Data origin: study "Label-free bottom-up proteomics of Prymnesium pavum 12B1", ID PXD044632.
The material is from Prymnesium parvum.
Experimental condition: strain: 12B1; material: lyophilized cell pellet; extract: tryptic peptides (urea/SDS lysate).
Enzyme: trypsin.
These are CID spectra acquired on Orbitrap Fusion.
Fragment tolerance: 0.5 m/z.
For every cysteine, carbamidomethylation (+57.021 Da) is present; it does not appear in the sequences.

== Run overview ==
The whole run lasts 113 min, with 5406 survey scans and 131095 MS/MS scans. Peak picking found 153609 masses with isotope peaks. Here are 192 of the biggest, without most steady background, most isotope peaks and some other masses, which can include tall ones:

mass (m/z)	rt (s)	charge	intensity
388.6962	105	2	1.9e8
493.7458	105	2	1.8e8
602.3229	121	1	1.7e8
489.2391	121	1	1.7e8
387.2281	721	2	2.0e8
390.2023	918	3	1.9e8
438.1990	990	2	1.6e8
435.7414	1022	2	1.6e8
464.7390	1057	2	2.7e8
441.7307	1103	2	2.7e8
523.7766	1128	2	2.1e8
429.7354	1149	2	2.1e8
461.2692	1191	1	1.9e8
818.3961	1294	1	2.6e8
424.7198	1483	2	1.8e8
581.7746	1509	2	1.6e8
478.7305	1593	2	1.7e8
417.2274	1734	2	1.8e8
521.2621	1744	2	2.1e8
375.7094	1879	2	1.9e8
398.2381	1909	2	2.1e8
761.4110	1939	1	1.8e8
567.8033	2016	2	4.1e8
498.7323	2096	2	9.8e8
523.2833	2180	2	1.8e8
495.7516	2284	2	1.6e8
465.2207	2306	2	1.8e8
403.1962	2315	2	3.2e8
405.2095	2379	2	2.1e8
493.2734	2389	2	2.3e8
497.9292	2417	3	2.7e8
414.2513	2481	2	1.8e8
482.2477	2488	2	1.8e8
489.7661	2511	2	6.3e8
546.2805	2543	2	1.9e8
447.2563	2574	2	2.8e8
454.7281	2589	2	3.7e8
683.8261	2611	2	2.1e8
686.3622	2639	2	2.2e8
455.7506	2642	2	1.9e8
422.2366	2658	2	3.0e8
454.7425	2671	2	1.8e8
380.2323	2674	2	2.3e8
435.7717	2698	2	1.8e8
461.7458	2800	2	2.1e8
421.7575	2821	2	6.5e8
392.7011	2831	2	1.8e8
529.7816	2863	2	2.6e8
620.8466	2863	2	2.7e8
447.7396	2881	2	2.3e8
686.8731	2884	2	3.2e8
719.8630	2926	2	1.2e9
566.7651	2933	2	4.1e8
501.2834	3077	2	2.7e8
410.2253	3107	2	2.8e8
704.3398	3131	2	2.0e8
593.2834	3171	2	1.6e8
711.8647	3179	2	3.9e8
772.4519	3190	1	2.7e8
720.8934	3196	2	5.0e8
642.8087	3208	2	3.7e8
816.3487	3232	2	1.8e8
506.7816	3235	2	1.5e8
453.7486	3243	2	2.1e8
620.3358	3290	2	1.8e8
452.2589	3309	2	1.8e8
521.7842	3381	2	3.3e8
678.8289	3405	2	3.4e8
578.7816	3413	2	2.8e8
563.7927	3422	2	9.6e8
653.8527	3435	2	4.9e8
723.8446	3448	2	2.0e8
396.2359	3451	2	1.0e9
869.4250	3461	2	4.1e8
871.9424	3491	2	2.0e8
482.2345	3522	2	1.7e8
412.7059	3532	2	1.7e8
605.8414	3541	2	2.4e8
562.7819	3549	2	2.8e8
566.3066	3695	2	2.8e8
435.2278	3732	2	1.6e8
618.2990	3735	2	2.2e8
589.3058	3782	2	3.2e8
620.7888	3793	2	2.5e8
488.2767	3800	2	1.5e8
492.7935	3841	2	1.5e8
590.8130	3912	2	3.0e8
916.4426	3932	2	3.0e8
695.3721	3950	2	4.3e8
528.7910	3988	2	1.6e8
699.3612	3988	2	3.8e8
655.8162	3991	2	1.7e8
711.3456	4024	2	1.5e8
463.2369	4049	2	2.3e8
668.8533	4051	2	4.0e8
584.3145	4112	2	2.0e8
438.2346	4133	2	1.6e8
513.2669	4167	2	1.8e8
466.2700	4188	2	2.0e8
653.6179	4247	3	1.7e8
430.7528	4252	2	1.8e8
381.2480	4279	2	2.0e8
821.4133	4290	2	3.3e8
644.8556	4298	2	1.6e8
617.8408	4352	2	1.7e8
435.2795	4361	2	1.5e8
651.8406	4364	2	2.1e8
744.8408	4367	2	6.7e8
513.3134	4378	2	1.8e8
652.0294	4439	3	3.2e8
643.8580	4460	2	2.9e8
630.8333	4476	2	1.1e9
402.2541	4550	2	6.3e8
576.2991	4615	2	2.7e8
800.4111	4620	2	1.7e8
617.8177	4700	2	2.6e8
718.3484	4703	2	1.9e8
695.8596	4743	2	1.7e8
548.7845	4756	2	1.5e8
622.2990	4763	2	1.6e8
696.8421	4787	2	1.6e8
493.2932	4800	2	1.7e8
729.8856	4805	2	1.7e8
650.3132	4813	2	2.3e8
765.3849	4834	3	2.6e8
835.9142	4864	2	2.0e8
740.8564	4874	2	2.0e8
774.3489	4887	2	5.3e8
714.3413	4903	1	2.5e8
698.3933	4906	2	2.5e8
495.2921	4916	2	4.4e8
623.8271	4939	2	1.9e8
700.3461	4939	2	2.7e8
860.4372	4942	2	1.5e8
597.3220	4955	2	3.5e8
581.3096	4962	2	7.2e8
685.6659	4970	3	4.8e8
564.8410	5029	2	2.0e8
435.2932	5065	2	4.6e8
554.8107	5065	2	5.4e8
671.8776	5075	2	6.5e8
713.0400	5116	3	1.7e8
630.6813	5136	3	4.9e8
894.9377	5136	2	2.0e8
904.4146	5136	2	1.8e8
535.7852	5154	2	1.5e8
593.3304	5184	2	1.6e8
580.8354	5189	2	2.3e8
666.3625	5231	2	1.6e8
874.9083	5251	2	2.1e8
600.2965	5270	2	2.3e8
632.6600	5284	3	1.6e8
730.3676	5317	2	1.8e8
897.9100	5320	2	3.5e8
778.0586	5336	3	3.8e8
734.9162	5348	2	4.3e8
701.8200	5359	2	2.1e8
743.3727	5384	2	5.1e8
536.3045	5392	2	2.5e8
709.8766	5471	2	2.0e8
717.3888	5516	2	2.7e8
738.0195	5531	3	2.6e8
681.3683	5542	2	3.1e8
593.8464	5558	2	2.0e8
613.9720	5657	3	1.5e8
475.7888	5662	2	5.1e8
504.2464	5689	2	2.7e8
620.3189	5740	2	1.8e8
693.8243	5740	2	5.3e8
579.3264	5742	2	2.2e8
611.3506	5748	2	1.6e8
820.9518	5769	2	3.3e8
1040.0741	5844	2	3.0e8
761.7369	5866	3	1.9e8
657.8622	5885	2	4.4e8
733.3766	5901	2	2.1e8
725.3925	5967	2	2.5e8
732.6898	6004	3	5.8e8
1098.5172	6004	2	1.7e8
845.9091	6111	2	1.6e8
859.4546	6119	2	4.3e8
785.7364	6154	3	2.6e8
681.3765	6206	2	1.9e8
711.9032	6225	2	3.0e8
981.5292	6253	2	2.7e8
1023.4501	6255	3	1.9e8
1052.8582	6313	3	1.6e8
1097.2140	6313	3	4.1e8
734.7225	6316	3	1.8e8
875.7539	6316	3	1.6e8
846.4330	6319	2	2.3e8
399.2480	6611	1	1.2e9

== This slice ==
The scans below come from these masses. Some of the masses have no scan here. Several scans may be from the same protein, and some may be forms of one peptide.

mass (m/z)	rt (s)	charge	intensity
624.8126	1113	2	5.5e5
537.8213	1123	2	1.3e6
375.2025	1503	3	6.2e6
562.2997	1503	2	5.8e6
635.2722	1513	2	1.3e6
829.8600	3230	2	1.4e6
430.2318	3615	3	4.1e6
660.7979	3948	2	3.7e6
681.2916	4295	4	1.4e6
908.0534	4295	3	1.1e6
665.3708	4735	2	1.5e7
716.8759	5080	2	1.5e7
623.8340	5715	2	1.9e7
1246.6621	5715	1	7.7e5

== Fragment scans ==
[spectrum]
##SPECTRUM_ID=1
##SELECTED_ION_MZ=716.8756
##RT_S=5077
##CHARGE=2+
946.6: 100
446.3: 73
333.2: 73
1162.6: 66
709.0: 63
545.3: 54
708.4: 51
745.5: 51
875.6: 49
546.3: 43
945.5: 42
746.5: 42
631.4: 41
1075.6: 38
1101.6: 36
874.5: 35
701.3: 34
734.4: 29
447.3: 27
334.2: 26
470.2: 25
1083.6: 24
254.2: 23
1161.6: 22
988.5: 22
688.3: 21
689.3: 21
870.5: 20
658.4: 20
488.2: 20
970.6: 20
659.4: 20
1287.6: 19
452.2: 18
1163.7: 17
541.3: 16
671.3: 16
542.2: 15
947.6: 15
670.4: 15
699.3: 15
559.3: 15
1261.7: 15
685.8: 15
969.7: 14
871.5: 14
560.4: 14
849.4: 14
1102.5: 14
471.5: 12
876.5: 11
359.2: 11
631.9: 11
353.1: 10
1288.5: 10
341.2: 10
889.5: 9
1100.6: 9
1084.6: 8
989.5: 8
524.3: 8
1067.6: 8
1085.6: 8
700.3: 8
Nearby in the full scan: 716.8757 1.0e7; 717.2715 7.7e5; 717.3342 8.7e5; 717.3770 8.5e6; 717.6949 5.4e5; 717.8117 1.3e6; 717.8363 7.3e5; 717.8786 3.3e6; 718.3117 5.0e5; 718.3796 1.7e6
Matched peaks: 254.2: b3-18, 333.2: y3, 341.2: b4-18, 359.2: b4, 446.3: y4, 447.3: y4 M+1, 470.2: b5-18, 488.2: b5, 541.3: b6-18, 545.3: y5, 559.3: b6, 658.4: y6, 670.4: b7-18, 688.3: b7, 745.5: y7, 870.5: b9-18, 871.5: b9-18 M+1, 874.5: y8, 945.5: y9, 1100.6: b11, 1161.6: y11
Proposed sequence: ATVSEAESIVLGEK
Confidence in the match: secure

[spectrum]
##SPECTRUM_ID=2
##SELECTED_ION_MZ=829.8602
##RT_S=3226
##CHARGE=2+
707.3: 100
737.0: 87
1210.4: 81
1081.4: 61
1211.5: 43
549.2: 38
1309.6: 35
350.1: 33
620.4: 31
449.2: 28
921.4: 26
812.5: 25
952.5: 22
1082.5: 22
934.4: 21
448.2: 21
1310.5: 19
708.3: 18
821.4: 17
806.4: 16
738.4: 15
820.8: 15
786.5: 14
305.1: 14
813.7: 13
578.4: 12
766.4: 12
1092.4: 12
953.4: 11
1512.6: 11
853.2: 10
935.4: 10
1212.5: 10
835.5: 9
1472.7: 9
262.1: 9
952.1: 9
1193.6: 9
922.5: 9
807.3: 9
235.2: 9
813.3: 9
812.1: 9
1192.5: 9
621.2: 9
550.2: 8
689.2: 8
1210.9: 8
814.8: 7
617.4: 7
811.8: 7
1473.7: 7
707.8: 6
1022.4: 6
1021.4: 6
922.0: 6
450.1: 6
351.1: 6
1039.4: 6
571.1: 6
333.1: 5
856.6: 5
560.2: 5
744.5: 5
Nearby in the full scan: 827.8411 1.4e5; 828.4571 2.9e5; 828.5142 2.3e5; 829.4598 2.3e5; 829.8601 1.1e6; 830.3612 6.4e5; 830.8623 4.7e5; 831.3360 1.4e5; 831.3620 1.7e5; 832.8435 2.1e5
Matched peaks: 262.1: y2, 333.1: y3, 350.1: b3, 351.1: b3 M+1, 448.2: y4, 449.2: b4, 450.1: b4 M+1, 549.2: y5, 550.2: y5 M+1, 560.2: b5-18, 578.4: b5, 620.4: y6, 621.2: y6 M+1, 689.2: y7-18, 707.3: y7, 737.0: y13(2+), 738.4: b6, 786.5: y14(2+), 806.4: y8, 807.3: y8 M+1, 820.8: prec-18(2+), 853.2: b7, 921.4: y9, 934.4: b8-18, 935.4: b8-18 M+1, 952.5: b8, 953.4: b8 M+1, 1021.4: b9-18, 1022.4: b9-17, 1039.4: b9, 1081.4: y10, 1082.5: y10 M+1, 1092.4: b10-18, 1192.5: y11-18, 1193.6: b11-18, 1210.4: y11, 1309.6: y12, 1310.5: y12 M+1, 1472.7: y13, 1473.7: y13 M+1, 1512.6: b14
Proposed sequence: SVYVECDVSATDADK
Confidence in the match: secure

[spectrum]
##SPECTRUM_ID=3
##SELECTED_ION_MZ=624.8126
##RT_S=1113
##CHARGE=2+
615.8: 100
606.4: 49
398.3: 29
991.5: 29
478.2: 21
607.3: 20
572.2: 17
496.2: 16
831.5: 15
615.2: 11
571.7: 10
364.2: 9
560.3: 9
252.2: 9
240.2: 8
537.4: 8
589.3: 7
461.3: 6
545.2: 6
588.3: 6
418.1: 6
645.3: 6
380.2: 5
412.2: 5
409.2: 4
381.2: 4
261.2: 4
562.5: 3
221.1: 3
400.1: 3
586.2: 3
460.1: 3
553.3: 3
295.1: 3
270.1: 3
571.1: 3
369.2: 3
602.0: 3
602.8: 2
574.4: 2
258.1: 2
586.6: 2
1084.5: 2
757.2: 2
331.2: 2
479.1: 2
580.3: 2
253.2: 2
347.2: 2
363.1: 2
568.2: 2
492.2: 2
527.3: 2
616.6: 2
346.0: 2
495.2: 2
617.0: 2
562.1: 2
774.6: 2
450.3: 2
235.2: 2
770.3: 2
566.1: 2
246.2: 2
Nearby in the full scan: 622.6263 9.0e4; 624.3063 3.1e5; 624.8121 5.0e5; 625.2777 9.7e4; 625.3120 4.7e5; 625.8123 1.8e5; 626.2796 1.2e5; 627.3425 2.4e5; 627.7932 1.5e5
Matched peaks: 240.2: b2-18, 246.2: y2, 258.1: b2, 347.2: y3, 400.1: b3-18, 418.1: b3, 461.3: y4, 496.2: y9(2+), 560.3: y10(2+), 574.4: y5, 586.2: b5-18, 615.8: prec-18(2+), 645.3: y6, 770.3: b7-18, 831.5: y8, 991.5: y9, 1084.5: b10-18
Proposed sequence: EKCGEALNTVK
Confidence in the match: secure

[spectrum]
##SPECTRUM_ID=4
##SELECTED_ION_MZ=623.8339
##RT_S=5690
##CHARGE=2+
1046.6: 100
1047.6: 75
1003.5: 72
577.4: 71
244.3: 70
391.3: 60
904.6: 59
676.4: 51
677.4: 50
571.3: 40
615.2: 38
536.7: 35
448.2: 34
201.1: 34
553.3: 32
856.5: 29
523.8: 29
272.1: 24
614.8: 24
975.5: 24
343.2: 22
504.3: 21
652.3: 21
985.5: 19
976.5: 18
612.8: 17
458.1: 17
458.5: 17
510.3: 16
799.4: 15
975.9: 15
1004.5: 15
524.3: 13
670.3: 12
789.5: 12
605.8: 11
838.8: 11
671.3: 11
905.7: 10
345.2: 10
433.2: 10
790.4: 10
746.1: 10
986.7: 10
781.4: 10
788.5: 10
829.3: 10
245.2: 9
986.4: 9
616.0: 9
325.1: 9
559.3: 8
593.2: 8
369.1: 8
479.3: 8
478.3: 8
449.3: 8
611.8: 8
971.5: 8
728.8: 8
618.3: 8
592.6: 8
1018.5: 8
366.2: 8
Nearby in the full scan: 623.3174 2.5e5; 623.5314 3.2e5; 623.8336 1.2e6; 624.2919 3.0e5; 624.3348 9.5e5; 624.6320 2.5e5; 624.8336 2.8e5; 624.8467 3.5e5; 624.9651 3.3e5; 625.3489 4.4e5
Matched peaks: 201.1: b2, 244.3: y2 or a3, 272.1: b3, 325.1: b4-18, 343.2: b4, 391.3: y3, 448.2: y4, 449.3: y4 M+1, 458.1: b5, 523.8: y10(2+), 553.3: b6-18, 559.3: y5-18, 571.3: b6, 577.4: y5, 615.2: prec-18(2+), 652.3: b7-18, 670.3: b7, 676.4: y6, 781.4: b8-18, 789.5: y7, 799.4: b8, 856.5: b9, 904.6: y8, 905.7: y8 M+1, 975.5: y9, 985.5: b10-18, 986.4: b10-18 M+1, 1003.5: b10, 1004.5: b10 M+1, 1046.6: y10, 1047.6: y10 M+1
Proposed sequence: SIAADLVEGFPK
Confidence in the match: secure

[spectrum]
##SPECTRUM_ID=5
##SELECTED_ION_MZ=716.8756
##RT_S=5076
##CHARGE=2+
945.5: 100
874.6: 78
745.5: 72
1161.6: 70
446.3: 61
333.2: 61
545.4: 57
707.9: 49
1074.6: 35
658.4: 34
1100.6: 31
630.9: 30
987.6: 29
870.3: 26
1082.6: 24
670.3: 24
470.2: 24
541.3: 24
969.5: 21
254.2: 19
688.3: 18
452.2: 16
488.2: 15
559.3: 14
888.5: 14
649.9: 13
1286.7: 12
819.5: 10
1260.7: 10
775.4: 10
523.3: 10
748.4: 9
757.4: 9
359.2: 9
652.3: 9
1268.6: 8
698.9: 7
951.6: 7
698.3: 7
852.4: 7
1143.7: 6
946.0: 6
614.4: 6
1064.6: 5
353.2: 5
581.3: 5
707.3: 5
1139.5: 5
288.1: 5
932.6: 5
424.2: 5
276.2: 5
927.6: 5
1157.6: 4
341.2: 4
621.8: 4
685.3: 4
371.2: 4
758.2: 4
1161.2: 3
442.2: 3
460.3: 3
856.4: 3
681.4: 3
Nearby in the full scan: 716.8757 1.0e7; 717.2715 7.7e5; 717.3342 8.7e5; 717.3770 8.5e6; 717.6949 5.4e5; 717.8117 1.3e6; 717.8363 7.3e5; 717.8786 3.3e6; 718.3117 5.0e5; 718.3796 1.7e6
The same precursor as scan 1 and at about the same time. Recurring here: that scan's y3, y4, y5, y6, y7, y8, y9 and y11.
Matched peaks: 254.2: b3-18, 276.2: y2, 333.2: y3, 341.2: b4-18, 359.2: b4, 446.3: y4, 460.3: a5, 470.2: b5-18, 488.2: b5, 541.3: b6-18, 545.4: y5, 559.3: b6, 581.3: y11(2+), 630.9: y12(2+), 658.4: y6, 670.3: b7-18, 681.4: y13(2+), 688.3: b7, 707.9: prec-18(2+), 745.5: y7, 757.4: b8-18, 758.2: b8-18 M+1, 775.4: b8, 874.6: y8, 888.5: b9, 927.6: y9-18, 945.5: y9, 969.5: b10-18, 987.6: b10, 1074.6: y10, 1082.6: b11-18, 1100.6: b11, 1139.5: b12-18, 1143.7: y11-18, 1157.6: b12, 1161.6: y11, 1260.7: y12, 1268.6: b13-18, 1286.7: b13
Proposed sequence: ATVSEAESIVLGEK
Confidence in the match: secure

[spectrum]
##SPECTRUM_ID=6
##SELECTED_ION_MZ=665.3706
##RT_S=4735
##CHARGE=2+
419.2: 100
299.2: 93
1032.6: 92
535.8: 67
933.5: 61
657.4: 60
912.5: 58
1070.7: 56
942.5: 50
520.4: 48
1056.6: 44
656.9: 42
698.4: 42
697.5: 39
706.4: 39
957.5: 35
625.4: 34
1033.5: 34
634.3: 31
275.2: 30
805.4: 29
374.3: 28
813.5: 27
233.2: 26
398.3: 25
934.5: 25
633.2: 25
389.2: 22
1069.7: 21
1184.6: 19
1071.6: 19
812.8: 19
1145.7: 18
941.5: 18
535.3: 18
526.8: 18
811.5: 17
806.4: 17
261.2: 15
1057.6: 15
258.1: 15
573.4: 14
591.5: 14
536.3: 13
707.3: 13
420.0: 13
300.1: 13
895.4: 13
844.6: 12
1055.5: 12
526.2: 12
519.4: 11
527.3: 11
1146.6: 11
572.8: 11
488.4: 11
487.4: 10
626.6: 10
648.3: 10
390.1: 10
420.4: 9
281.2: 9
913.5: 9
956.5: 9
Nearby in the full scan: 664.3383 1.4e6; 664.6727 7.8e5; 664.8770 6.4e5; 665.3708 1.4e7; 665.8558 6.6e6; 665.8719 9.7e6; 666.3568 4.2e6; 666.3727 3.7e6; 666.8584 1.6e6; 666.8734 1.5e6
Matched peaks: 233.2: a2, 261.2: b2, 275.2: y2, 374.3: y3, 389.2: b3, 487.4: y4, 535.3: y9(2+), 633.2: b5, 697.5: y6, 812.8: y7, 941.5: y8, 956.5: b8, 1055.5: b9, 1069.7: y9
Proposed sequence: FIQEDPLLVQK
Confidence in the match: secure

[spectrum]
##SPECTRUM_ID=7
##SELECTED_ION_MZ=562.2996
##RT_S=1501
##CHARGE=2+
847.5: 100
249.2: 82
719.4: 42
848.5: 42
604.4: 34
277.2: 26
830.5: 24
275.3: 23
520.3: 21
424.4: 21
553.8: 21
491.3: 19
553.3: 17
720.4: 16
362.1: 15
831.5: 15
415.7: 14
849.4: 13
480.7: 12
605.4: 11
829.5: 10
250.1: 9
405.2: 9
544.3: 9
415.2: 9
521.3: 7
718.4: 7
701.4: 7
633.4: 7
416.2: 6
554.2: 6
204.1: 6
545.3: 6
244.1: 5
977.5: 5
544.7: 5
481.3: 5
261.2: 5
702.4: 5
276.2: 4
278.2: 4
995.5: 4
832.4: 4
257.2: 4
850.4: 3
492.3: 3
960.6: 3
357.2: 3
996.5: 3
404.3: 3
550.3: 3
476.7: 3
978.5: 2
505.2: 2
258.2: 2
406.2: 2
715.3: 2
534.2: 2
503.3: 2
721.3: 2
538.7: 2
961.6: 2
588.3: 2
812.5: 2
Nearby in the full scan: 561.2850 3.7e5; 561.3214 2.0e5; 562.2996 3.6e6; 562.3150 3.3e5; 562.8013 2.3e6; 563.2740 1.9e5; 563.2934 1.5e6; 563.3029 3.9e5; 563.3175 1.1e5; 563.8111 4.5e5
Matched peaks: 249.2: a2, 257.2: y2-18, 275.3: y2, 277.2: b2, 404.3: y3, 405.2: b3, 406.2: b3 M+1, 415.2: y7-18(2+), 424.4: y7(2+), 491.3: y4, 503.3: b4-17, 520.3: b4, 521.3: b4 M+1, 553.3: prec-18(2+), 604.4: y5, 605.4: y5 M+1, 633.4: b5, 701.4: y6-18, 719.4: y6, 720.4: b6, 721.3: b6 M+1, 829.5: y7-18, 830.5: y7-17, 831.5: y7-17 M+1, 847.5: y7, 848.5: y7 M+1, 977.5: b8, 978.5: b8 M+1
Proposed sequence: YIQDLSEKK
Confidence in the match: secure

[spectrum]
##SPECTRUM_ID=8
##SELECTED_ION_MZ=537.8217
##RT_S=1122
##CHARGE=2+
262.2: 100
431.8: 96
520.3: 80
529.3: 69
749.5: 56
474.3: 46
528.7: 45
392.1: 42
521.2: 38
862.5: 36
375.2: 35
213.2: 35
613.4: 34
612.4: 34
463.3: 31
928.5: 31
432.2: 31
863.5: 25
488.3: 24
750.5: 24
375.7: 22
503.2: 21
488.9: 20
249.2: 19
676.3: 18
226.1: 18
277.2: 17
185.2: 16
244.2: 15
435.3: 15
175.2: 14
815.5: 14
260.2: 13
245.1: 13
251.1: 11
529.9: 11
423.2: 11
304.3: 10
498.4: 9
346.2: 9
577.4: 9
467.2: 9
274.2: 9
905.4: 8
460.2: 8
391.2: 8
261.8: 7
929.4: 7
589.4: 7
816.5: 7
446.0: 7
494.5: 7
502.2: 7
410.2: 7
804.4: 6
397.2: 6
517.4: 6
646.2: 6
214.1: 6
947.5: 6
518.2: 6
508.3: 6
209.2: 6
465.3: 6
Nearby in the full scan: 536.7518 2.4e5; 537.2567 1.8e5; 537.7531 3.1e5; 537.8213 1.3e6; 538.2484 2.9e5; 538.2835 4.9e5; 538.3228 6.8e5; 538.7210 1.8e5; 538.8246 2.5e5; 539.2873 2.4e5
Matched peaks: 185.2: a2, 213.2: b2, 260.2: y2, 375.2: y6(2+), 397.2: y3, 431.8: y7(2+), 435.3: a4, 463.3: b4, 488.3: y8(2+), 498.4: y4, 528.7: prec-18(2+), 577.4: b5, 612.4: y5, 749.5: y6, 750.5: y6 M+1, 815.5: b7, 816.5: b7 M+1, 862.5: y7, 863.5: y7 M+1, 928.5: b8, 929.4: b8 M+1
Proposed sequence: VLLHNTHLK
Confidence in the match: secure

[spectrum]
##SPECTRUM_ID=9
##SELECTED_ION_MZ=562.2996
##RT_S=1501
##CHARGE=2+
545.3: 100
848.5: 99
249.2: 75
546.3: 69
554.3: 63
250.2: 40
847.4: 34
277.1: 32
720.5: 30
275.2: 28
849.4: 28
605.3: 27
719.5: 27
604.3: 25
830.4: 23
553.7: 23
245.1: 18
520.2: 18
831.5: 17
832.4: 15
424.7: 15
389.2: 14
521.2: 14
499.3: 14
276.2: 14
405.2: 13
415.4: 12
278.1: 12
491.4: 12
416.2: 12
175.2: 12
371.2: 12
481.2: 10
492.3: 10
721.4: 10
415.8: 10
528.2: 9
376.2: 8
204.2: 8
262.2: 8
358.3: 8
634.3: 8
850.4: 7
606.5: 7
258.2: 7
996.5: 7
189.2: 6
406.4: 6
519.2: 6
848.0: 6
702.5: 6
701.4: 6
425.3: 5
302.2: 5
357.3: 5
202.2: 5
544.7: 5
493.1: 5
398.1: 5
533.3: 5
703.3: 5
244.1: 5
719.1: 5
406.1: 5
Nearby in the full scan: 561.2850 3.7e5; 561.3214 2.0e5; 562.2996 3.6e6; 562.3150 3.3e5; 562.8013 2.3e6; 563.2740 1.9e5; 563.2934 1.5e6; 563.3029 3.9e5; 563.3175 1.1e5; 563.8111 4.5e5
Same precursor as scan 7 and at about the same time. Shared peaks include scan 7's b4, b6, y2, y4, y5, y6, y7 and y7(2+).
Matched peaks: 249.2: a2, 258.2: y2-17, 275.2: y2, 277.1: b2, 405.2: b3, 406.1: b3 M+1, 415.4: y7-18(2+), 424.7: y7(2+), 491.4: y4, 520.2: b4, 554.3: prec-17(2+), 604.3: y5, 605.3: a5, 701.4: y6-18, 719.5: y6, 720.5: b6, 721.4: b6 M+1, 830.4: y7-17, 847.4: y7, 849.4: b7, 850.4: b7 M+1
Proposed sequence: YIQDLSEKK
Confidence in the match: secure

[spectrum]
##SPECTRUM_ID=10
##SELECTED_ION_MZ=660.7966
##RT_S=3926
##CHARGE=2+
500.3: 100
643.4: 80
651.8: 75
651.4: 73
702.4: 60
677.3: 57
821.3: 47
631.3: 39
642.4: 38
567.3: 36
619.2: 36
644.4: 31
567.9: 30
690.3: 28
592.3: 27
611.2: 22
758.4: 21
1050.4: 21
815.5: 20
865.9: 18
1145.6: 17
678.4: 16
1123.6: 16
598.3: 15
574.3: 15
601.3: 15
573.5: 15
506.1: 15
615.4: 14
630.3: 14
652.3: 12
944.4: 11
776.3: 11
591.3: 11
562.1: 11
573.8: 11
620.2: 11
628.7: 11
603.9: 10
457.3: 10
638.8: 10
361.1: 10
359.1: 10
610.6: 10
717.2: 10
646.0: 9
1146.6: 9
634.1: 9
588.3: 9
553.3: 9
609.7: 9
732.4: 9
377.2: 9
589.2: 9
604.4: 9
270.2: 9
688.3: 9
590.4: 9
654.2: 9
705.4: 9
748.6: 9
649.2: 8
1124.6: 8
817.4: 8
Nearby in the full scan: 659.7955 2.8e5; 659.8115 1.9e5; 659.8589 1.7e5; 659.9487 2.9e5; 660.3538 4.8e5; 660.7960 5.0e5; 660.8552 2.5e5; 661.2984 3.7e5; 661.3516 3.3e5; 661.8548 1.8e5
Matched peaks: 359.1: b3-18, 377.2: b3, 500.3: y4, 506.1: b4, 601.3: b5-18, 619.2: b5, 620.2: b5 M+1, 631.3: y5, 651.8: prec-18(2+), 690.3: b6, 702.4: y6, 815.5: y7, 821.3: b7, 944.4: y8
Proposed sequence: CSEEIAMPEVR
Confidence in the match: secure

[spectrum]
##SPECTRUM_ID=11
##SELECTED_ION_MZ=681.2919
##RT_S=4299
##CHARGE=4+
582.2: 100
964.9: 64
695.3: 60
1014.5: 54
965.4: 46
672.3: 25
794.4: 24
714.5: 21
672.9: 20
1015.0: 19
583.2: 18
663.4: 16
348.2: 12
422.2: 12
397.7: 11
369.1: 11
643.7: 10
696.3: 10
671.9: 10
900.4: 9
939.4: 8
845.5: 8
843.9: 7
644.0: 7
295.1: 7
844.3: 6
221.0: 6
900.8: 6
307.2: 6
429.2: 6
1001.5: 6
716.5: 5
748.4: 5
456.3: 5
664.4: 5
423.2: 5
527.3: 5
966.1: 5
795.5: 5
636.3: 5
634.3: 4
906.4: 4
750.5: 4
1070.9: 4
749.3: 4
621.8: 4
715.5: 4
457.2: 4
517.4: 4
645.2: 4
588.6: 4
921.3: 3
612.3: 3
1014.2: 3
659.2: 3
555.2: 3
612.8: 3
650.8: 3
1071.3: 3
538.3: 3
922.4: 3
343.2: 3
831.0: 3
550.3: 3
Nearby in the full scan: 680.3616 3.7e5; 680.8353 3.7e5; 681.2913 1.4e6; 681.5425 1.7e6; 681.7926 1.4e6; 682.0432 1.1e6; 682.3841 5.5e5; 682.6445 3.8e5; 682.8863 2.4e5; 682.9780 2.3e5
Matched peaks: 307.2: y2, 348.2: y5(2+), 397.7: y6(2+), 422.2: y3, 582.2: y4, 583.2: y4 M+1, 643.7: b17(3+), 695.3: y5, 696.3: y5 M+1, 714.5: b19(3+), 794.4: y6, 795.5: y6 M+1, 843.9: b15(2+), 900.4: b16(2+), 906.4: y7-17, 964.9: b17(2+), 1014.5: b18(2+)
Proposed sequence: FGAGKEEEVQEDHDDLEVLCDCK
Confidence in the match: probable

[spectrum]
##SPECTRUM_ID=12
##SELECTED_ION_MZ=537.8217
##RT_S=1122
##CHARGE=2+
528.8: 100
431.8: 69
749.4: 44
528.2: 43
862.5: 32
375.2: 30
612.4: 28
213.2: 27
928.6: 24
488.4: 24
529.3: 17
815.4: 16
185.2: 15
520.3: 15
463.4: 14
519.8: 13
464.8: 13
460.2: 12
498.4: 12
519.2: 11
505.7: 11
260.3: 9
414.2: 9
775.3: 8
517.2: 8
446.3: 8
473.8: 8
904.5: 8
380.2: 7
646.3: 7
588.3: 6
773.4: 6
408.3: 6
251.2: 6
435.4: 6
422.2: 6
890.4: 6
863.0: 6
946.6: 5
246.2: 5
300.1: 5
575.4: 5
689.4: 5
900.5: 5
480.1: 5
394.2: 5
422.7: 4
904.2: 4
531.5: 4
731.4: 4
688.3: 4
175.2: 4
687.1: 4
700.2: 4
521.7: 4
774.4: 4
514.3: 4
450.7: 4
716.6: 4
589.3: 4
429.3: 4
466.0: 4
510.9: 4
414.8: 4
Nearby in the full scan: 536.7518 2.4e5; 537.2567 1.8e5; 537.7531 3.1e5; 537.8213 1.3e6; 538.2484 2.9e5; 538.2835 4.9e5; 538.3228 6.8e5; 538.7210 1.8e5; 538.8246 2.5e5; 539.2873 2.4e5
The same precursor as scan 8 and at about the same time. Recurring here: scan 8's y2, y4, y5, y6, y6(2+), y7, y7(2+) and y8(2+).
Matched peaks: 185.2: a2, 213.2: b2, 260.3: y2, 375.2: y6(2+), 380.2: y3-17, 431.8: y7(2+), 435.4: a4, 463.4: b4, 488.4: y8(2+), 498.4: y4, 528.8: prec-18(2+), 612.4: y5, 731.4: y6-18, 749.4: y6, 815.4: b7, 862.5: y7, 928.6: b8
Proposed sequence: VLLHNTHLK
Confidence in the match: secure

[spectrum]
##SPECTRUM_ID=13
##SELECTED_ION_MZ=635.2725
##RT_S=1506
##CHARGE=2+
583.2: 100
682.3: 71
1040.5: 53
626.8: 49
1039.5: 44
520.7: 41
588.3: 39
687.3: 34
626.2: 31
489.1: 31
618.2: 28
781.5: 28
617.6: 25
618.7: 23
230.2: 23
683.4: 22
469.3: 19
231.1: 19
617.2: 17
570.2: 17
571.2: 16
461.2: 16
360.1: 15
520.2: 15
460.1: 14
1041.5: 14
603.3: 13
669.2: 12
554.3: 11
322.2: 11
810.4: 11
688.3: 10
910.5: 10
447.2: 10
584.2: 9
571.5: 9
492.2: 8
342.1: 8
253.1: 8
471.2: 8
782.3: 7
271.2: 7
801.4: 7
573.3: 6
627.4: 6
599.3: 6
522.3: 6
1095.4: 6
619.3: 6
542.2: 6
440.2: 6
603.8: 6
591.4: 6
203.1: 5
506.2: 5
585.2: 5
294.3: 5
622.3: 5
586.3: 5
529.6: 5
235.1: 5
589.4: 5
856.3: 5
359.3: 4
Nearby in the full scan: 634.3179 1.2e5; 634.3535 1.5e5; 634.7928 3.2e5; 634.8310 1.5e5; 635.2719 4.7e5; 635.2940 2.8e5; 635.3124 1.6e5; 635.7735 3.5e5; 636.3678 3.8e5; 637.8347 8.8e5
Matched peaks: 203.1: a2, 231.1: b2, 322.2: y2, 342.1: b3-18, 360.1: b3, 461.2: a4, 469.3: y3, 471.2: b4-18, 489.1: b4, 520.7: y8(2+), 570.2: b5-18, 583.2: y4, 584.2: y4 M+1, 588.3: b5, 589.4: b5 M+1, 626.2: prec-18(2+), 669.2: b6-18, 682.3: y5, 683.4: y5 M+1, 687.3: b6, 688.3: b6 M+1, 781.5: y6, 782.3: y6 M+1, 801.4: b7, 910.5: y7, 1039.5: y8, 1095.4: b9
Proposed sequence: TEEEVVNM[+15.9949]M[+15.9949]R
Confidence in the match: secure

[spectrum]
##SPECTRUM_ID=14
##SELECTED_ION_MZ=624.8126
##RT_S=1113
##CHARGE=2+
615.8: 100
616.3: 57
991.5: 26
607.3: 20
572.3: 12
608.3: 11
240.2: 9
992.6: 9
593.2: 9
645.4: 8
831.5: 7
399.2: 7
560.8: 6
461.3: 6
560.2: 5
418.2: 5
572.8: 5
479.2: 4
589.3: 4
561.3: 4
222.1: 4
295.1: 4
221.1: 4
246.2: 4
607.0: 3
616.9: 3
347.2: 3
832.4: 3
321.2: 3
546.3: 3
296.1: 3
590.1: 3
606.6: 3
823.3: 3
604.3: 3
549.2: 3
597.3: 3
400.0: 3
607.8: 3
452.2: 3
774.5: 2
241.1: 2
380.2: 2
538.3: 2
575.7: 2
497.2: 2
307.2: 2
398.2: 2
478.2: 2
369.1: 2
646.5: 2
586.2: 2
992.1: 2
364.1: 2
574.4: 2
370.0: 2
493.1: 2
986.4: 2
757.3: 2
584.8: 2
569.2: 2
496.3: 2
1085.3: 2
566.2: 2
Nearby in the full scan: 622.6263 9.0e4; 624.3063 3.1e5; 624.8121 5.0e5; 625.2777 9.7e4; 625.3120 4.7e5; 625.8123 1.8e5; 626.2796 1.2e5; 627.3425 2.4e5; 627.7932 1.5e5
The same precursor as scan 3 and at about the same time. Shared peaks include scan 3's b3, y2, y3, y4, y6, y8 and y9.
Matched peaks: 240.2: b2-18, 246.2: y2, 347.2: y3, 418.2: b3, 461.3: y4, 586.2: b5-18, 604.3: b5, 615.8: prec-18(2+), 645.4: y6, 646.5: y6 M+1, 774.5: y7, 831.5: y8, 832.4: y8 M+1, 991.5: y9
Proposed sequence: EKCGEALNTVK
Confidence in the match: secure

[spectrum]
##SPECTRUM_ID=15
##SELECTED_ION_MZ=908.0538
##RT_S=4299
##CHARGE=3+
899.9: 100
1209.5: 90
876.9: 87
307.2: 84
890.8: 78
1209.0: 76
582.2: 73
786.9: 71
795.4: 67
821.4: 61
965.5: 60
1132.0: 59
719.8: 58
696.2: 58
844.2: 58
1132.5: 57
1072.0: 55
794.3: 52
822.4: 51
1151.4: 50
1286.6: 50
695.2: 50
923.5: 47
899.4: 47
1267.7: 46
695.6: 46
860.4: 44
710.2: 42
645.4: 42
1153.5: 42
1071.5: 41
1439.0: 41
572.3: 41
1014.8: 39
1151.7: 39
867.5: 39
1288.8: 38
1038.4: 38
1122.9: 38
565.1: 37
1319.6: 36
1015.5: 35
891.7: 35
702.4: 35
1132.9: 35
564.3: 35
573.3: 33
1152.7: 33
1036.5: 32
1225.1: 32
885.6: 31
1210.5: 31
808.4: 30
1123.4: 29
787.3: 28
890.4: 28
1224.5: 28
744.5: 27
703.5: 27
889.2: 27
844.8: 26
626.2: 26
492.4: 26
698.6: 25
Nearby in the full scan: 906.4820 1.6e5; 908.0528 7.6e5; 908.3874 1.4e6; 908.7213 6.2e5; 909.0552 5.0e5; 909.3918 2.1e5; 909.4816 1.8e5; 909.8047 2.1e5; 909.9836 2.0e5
Same neutral mass as scan 11, in a different charge state and at about the same time. The peaks in common include that scan's b15(2+), b18(2+), y2, y4, y5 and y6.
Matched peaks: 307.2: y2, 572.3: b6-18, 582.2: y4, 695.2: y5, 702.4: y11(2+), 794.3: y6, 844.2: b15(2+), 923.5: y7, 1014.8: b18(2+), 1036.5: y8, 1123.4: y18-17(2+), 1151.4: b20(2+) or y9, 1209.0: b21(2+), 1288.8: b22(2+), 1319.6: b12
Proposed sequence: FGAGKEEEVQEDHDDLEVLCDCK
Confidence in the match: probable

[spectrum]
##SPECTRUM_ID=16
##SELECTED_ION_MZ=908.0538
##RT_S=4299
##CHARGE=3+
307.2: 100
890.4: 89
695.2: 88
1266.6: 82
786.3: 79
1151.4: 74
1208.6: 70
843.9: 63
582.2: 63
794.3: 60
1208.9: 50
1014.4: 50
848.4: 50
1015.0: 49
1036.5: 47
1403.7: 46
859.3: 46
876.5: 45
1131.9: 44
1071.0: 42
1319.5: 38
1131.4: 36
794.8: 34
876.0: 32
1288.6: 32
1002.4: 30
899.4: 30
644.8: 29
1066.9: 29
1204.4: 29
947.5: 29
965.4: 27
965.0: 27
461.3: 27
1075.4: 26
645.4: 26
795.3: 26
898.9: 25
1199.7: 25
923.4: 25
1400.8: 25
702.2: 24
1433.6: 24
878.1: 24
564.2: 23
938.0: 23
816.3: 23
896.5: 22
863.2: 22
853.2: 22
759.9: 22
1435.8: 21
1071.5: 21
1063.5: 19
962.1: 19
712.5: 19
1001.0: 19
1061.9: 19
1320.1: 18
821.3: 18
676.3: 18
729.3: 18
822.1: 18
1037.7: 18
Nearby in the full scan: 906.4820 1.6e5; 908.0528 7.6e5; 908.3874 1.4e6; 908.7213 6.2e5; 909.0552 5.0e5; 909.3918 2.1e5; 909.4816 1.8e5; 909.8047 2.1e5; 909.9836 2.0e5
Same precursor as scan 15 and at about the same time. The peaks in common include that scan's b18(2+), b21(2+), y2, y4, y5, y6, y7 and y8.
Matched peaks: 307.2: y2, 461.3: b5, 564.2: y4-18, 582.2: y4, 695.2: y5, 702.2: y11(2+) or b7-17, 729.3: b13(2+), 759.9: y12(2+), 786.3: b14(2+), 794.3: y6, 843.9: b15(2+), 848.4: b8, 859.3: y22(3+) or b22(3+), 923.4: y7, 938.0: y15(2+), 947.5: b9, 965.4: b17(2+), 1002.4: y16(2+), 1014.4: b18(2+), 1036.5: y8, 1037.7: y8 M+1, 1066.9: y17(2+), 1071.0: b19(2+), 1075.4: b10, 1131.9: y18(2+), 1151.4: y9, 1199.7: b21-18(2+), 1204.4: b11, 1208.6: b21(2+), 1266.6: y10, 1319.5: b12, 1403.7: y11
Proposed sequence: FGAGKEEEVQEDHDDLEVLCDCK
Confidence in the match: secure

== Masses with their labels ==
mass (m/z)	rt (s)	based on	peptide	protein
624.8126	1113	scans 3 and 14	EKCGEALNTVK	ABC transporter domain-containing protein (A0AB34J6F6)
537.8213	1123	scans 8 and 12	VLLHNTHLK	ABC transporter domain-containing protein (A0AB34J6F6)
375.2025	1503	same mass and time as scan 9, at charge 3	YIQDLSEKK	ABC transporter domain-containing protein (A0AB34J6F6)
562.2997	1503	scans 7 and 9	YIQDLSEKK	ABC transporter domain-containing protein (A0AB34J6F6)
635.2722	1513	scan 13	TEEEVVNM[+15.9949]M[+15.9949]R	ABC transporter domain-containing protein (A0AB34J6F6)
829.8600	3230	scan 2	SVYVECDVSATDADK	ABC transporter domain-containing protein (A0AB34J6F6)
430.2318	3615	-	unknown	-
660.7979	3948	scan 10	CSEEIAMPEVR	ABC transporter domain-containing protein (A0AB34J6F6)
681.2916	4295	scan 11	FGAGKEEEVQEDHDDLEVLCDCK	ABC transporter domain-containing protein (A0AB34J6F6)
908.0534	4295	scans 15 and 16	FGAGKEEEVQEDHDDLEVLCDCK	ABC transporter domain-containing protein (A0AB34J6F6)
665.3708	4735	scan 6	FIQEDPLLVQK	ABC transporter domain-containing protein (A0AB34J6F6)
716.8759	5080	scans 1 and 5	ATVSEAESIVLGEK	ABC transporter domain-containing protein (A0AB34J6F6)
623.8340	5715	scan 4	SIAADLVEGFPK	ABC transporter domain-containing protein (A0AB34J6F6)
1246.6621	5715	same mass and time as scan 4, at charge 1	SIAADLVEGFPK	ABC transporter domain-containing protein (A0AB34J6F6)

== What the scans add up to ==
- Scans 1, 2, 3, 4, 5, 6, 7, 8, 9, 10, 11, 12, 13, 14, 15 and 16: 10 peptides of ABC transporter domain-containing protein (AB1Y20_005507, A0AB34J6F6). These scans cover residues 279-300, 365-378, 387-409, 418-426, 449-460, 464-478, 483-503 and 560-568 of its 1045 residues.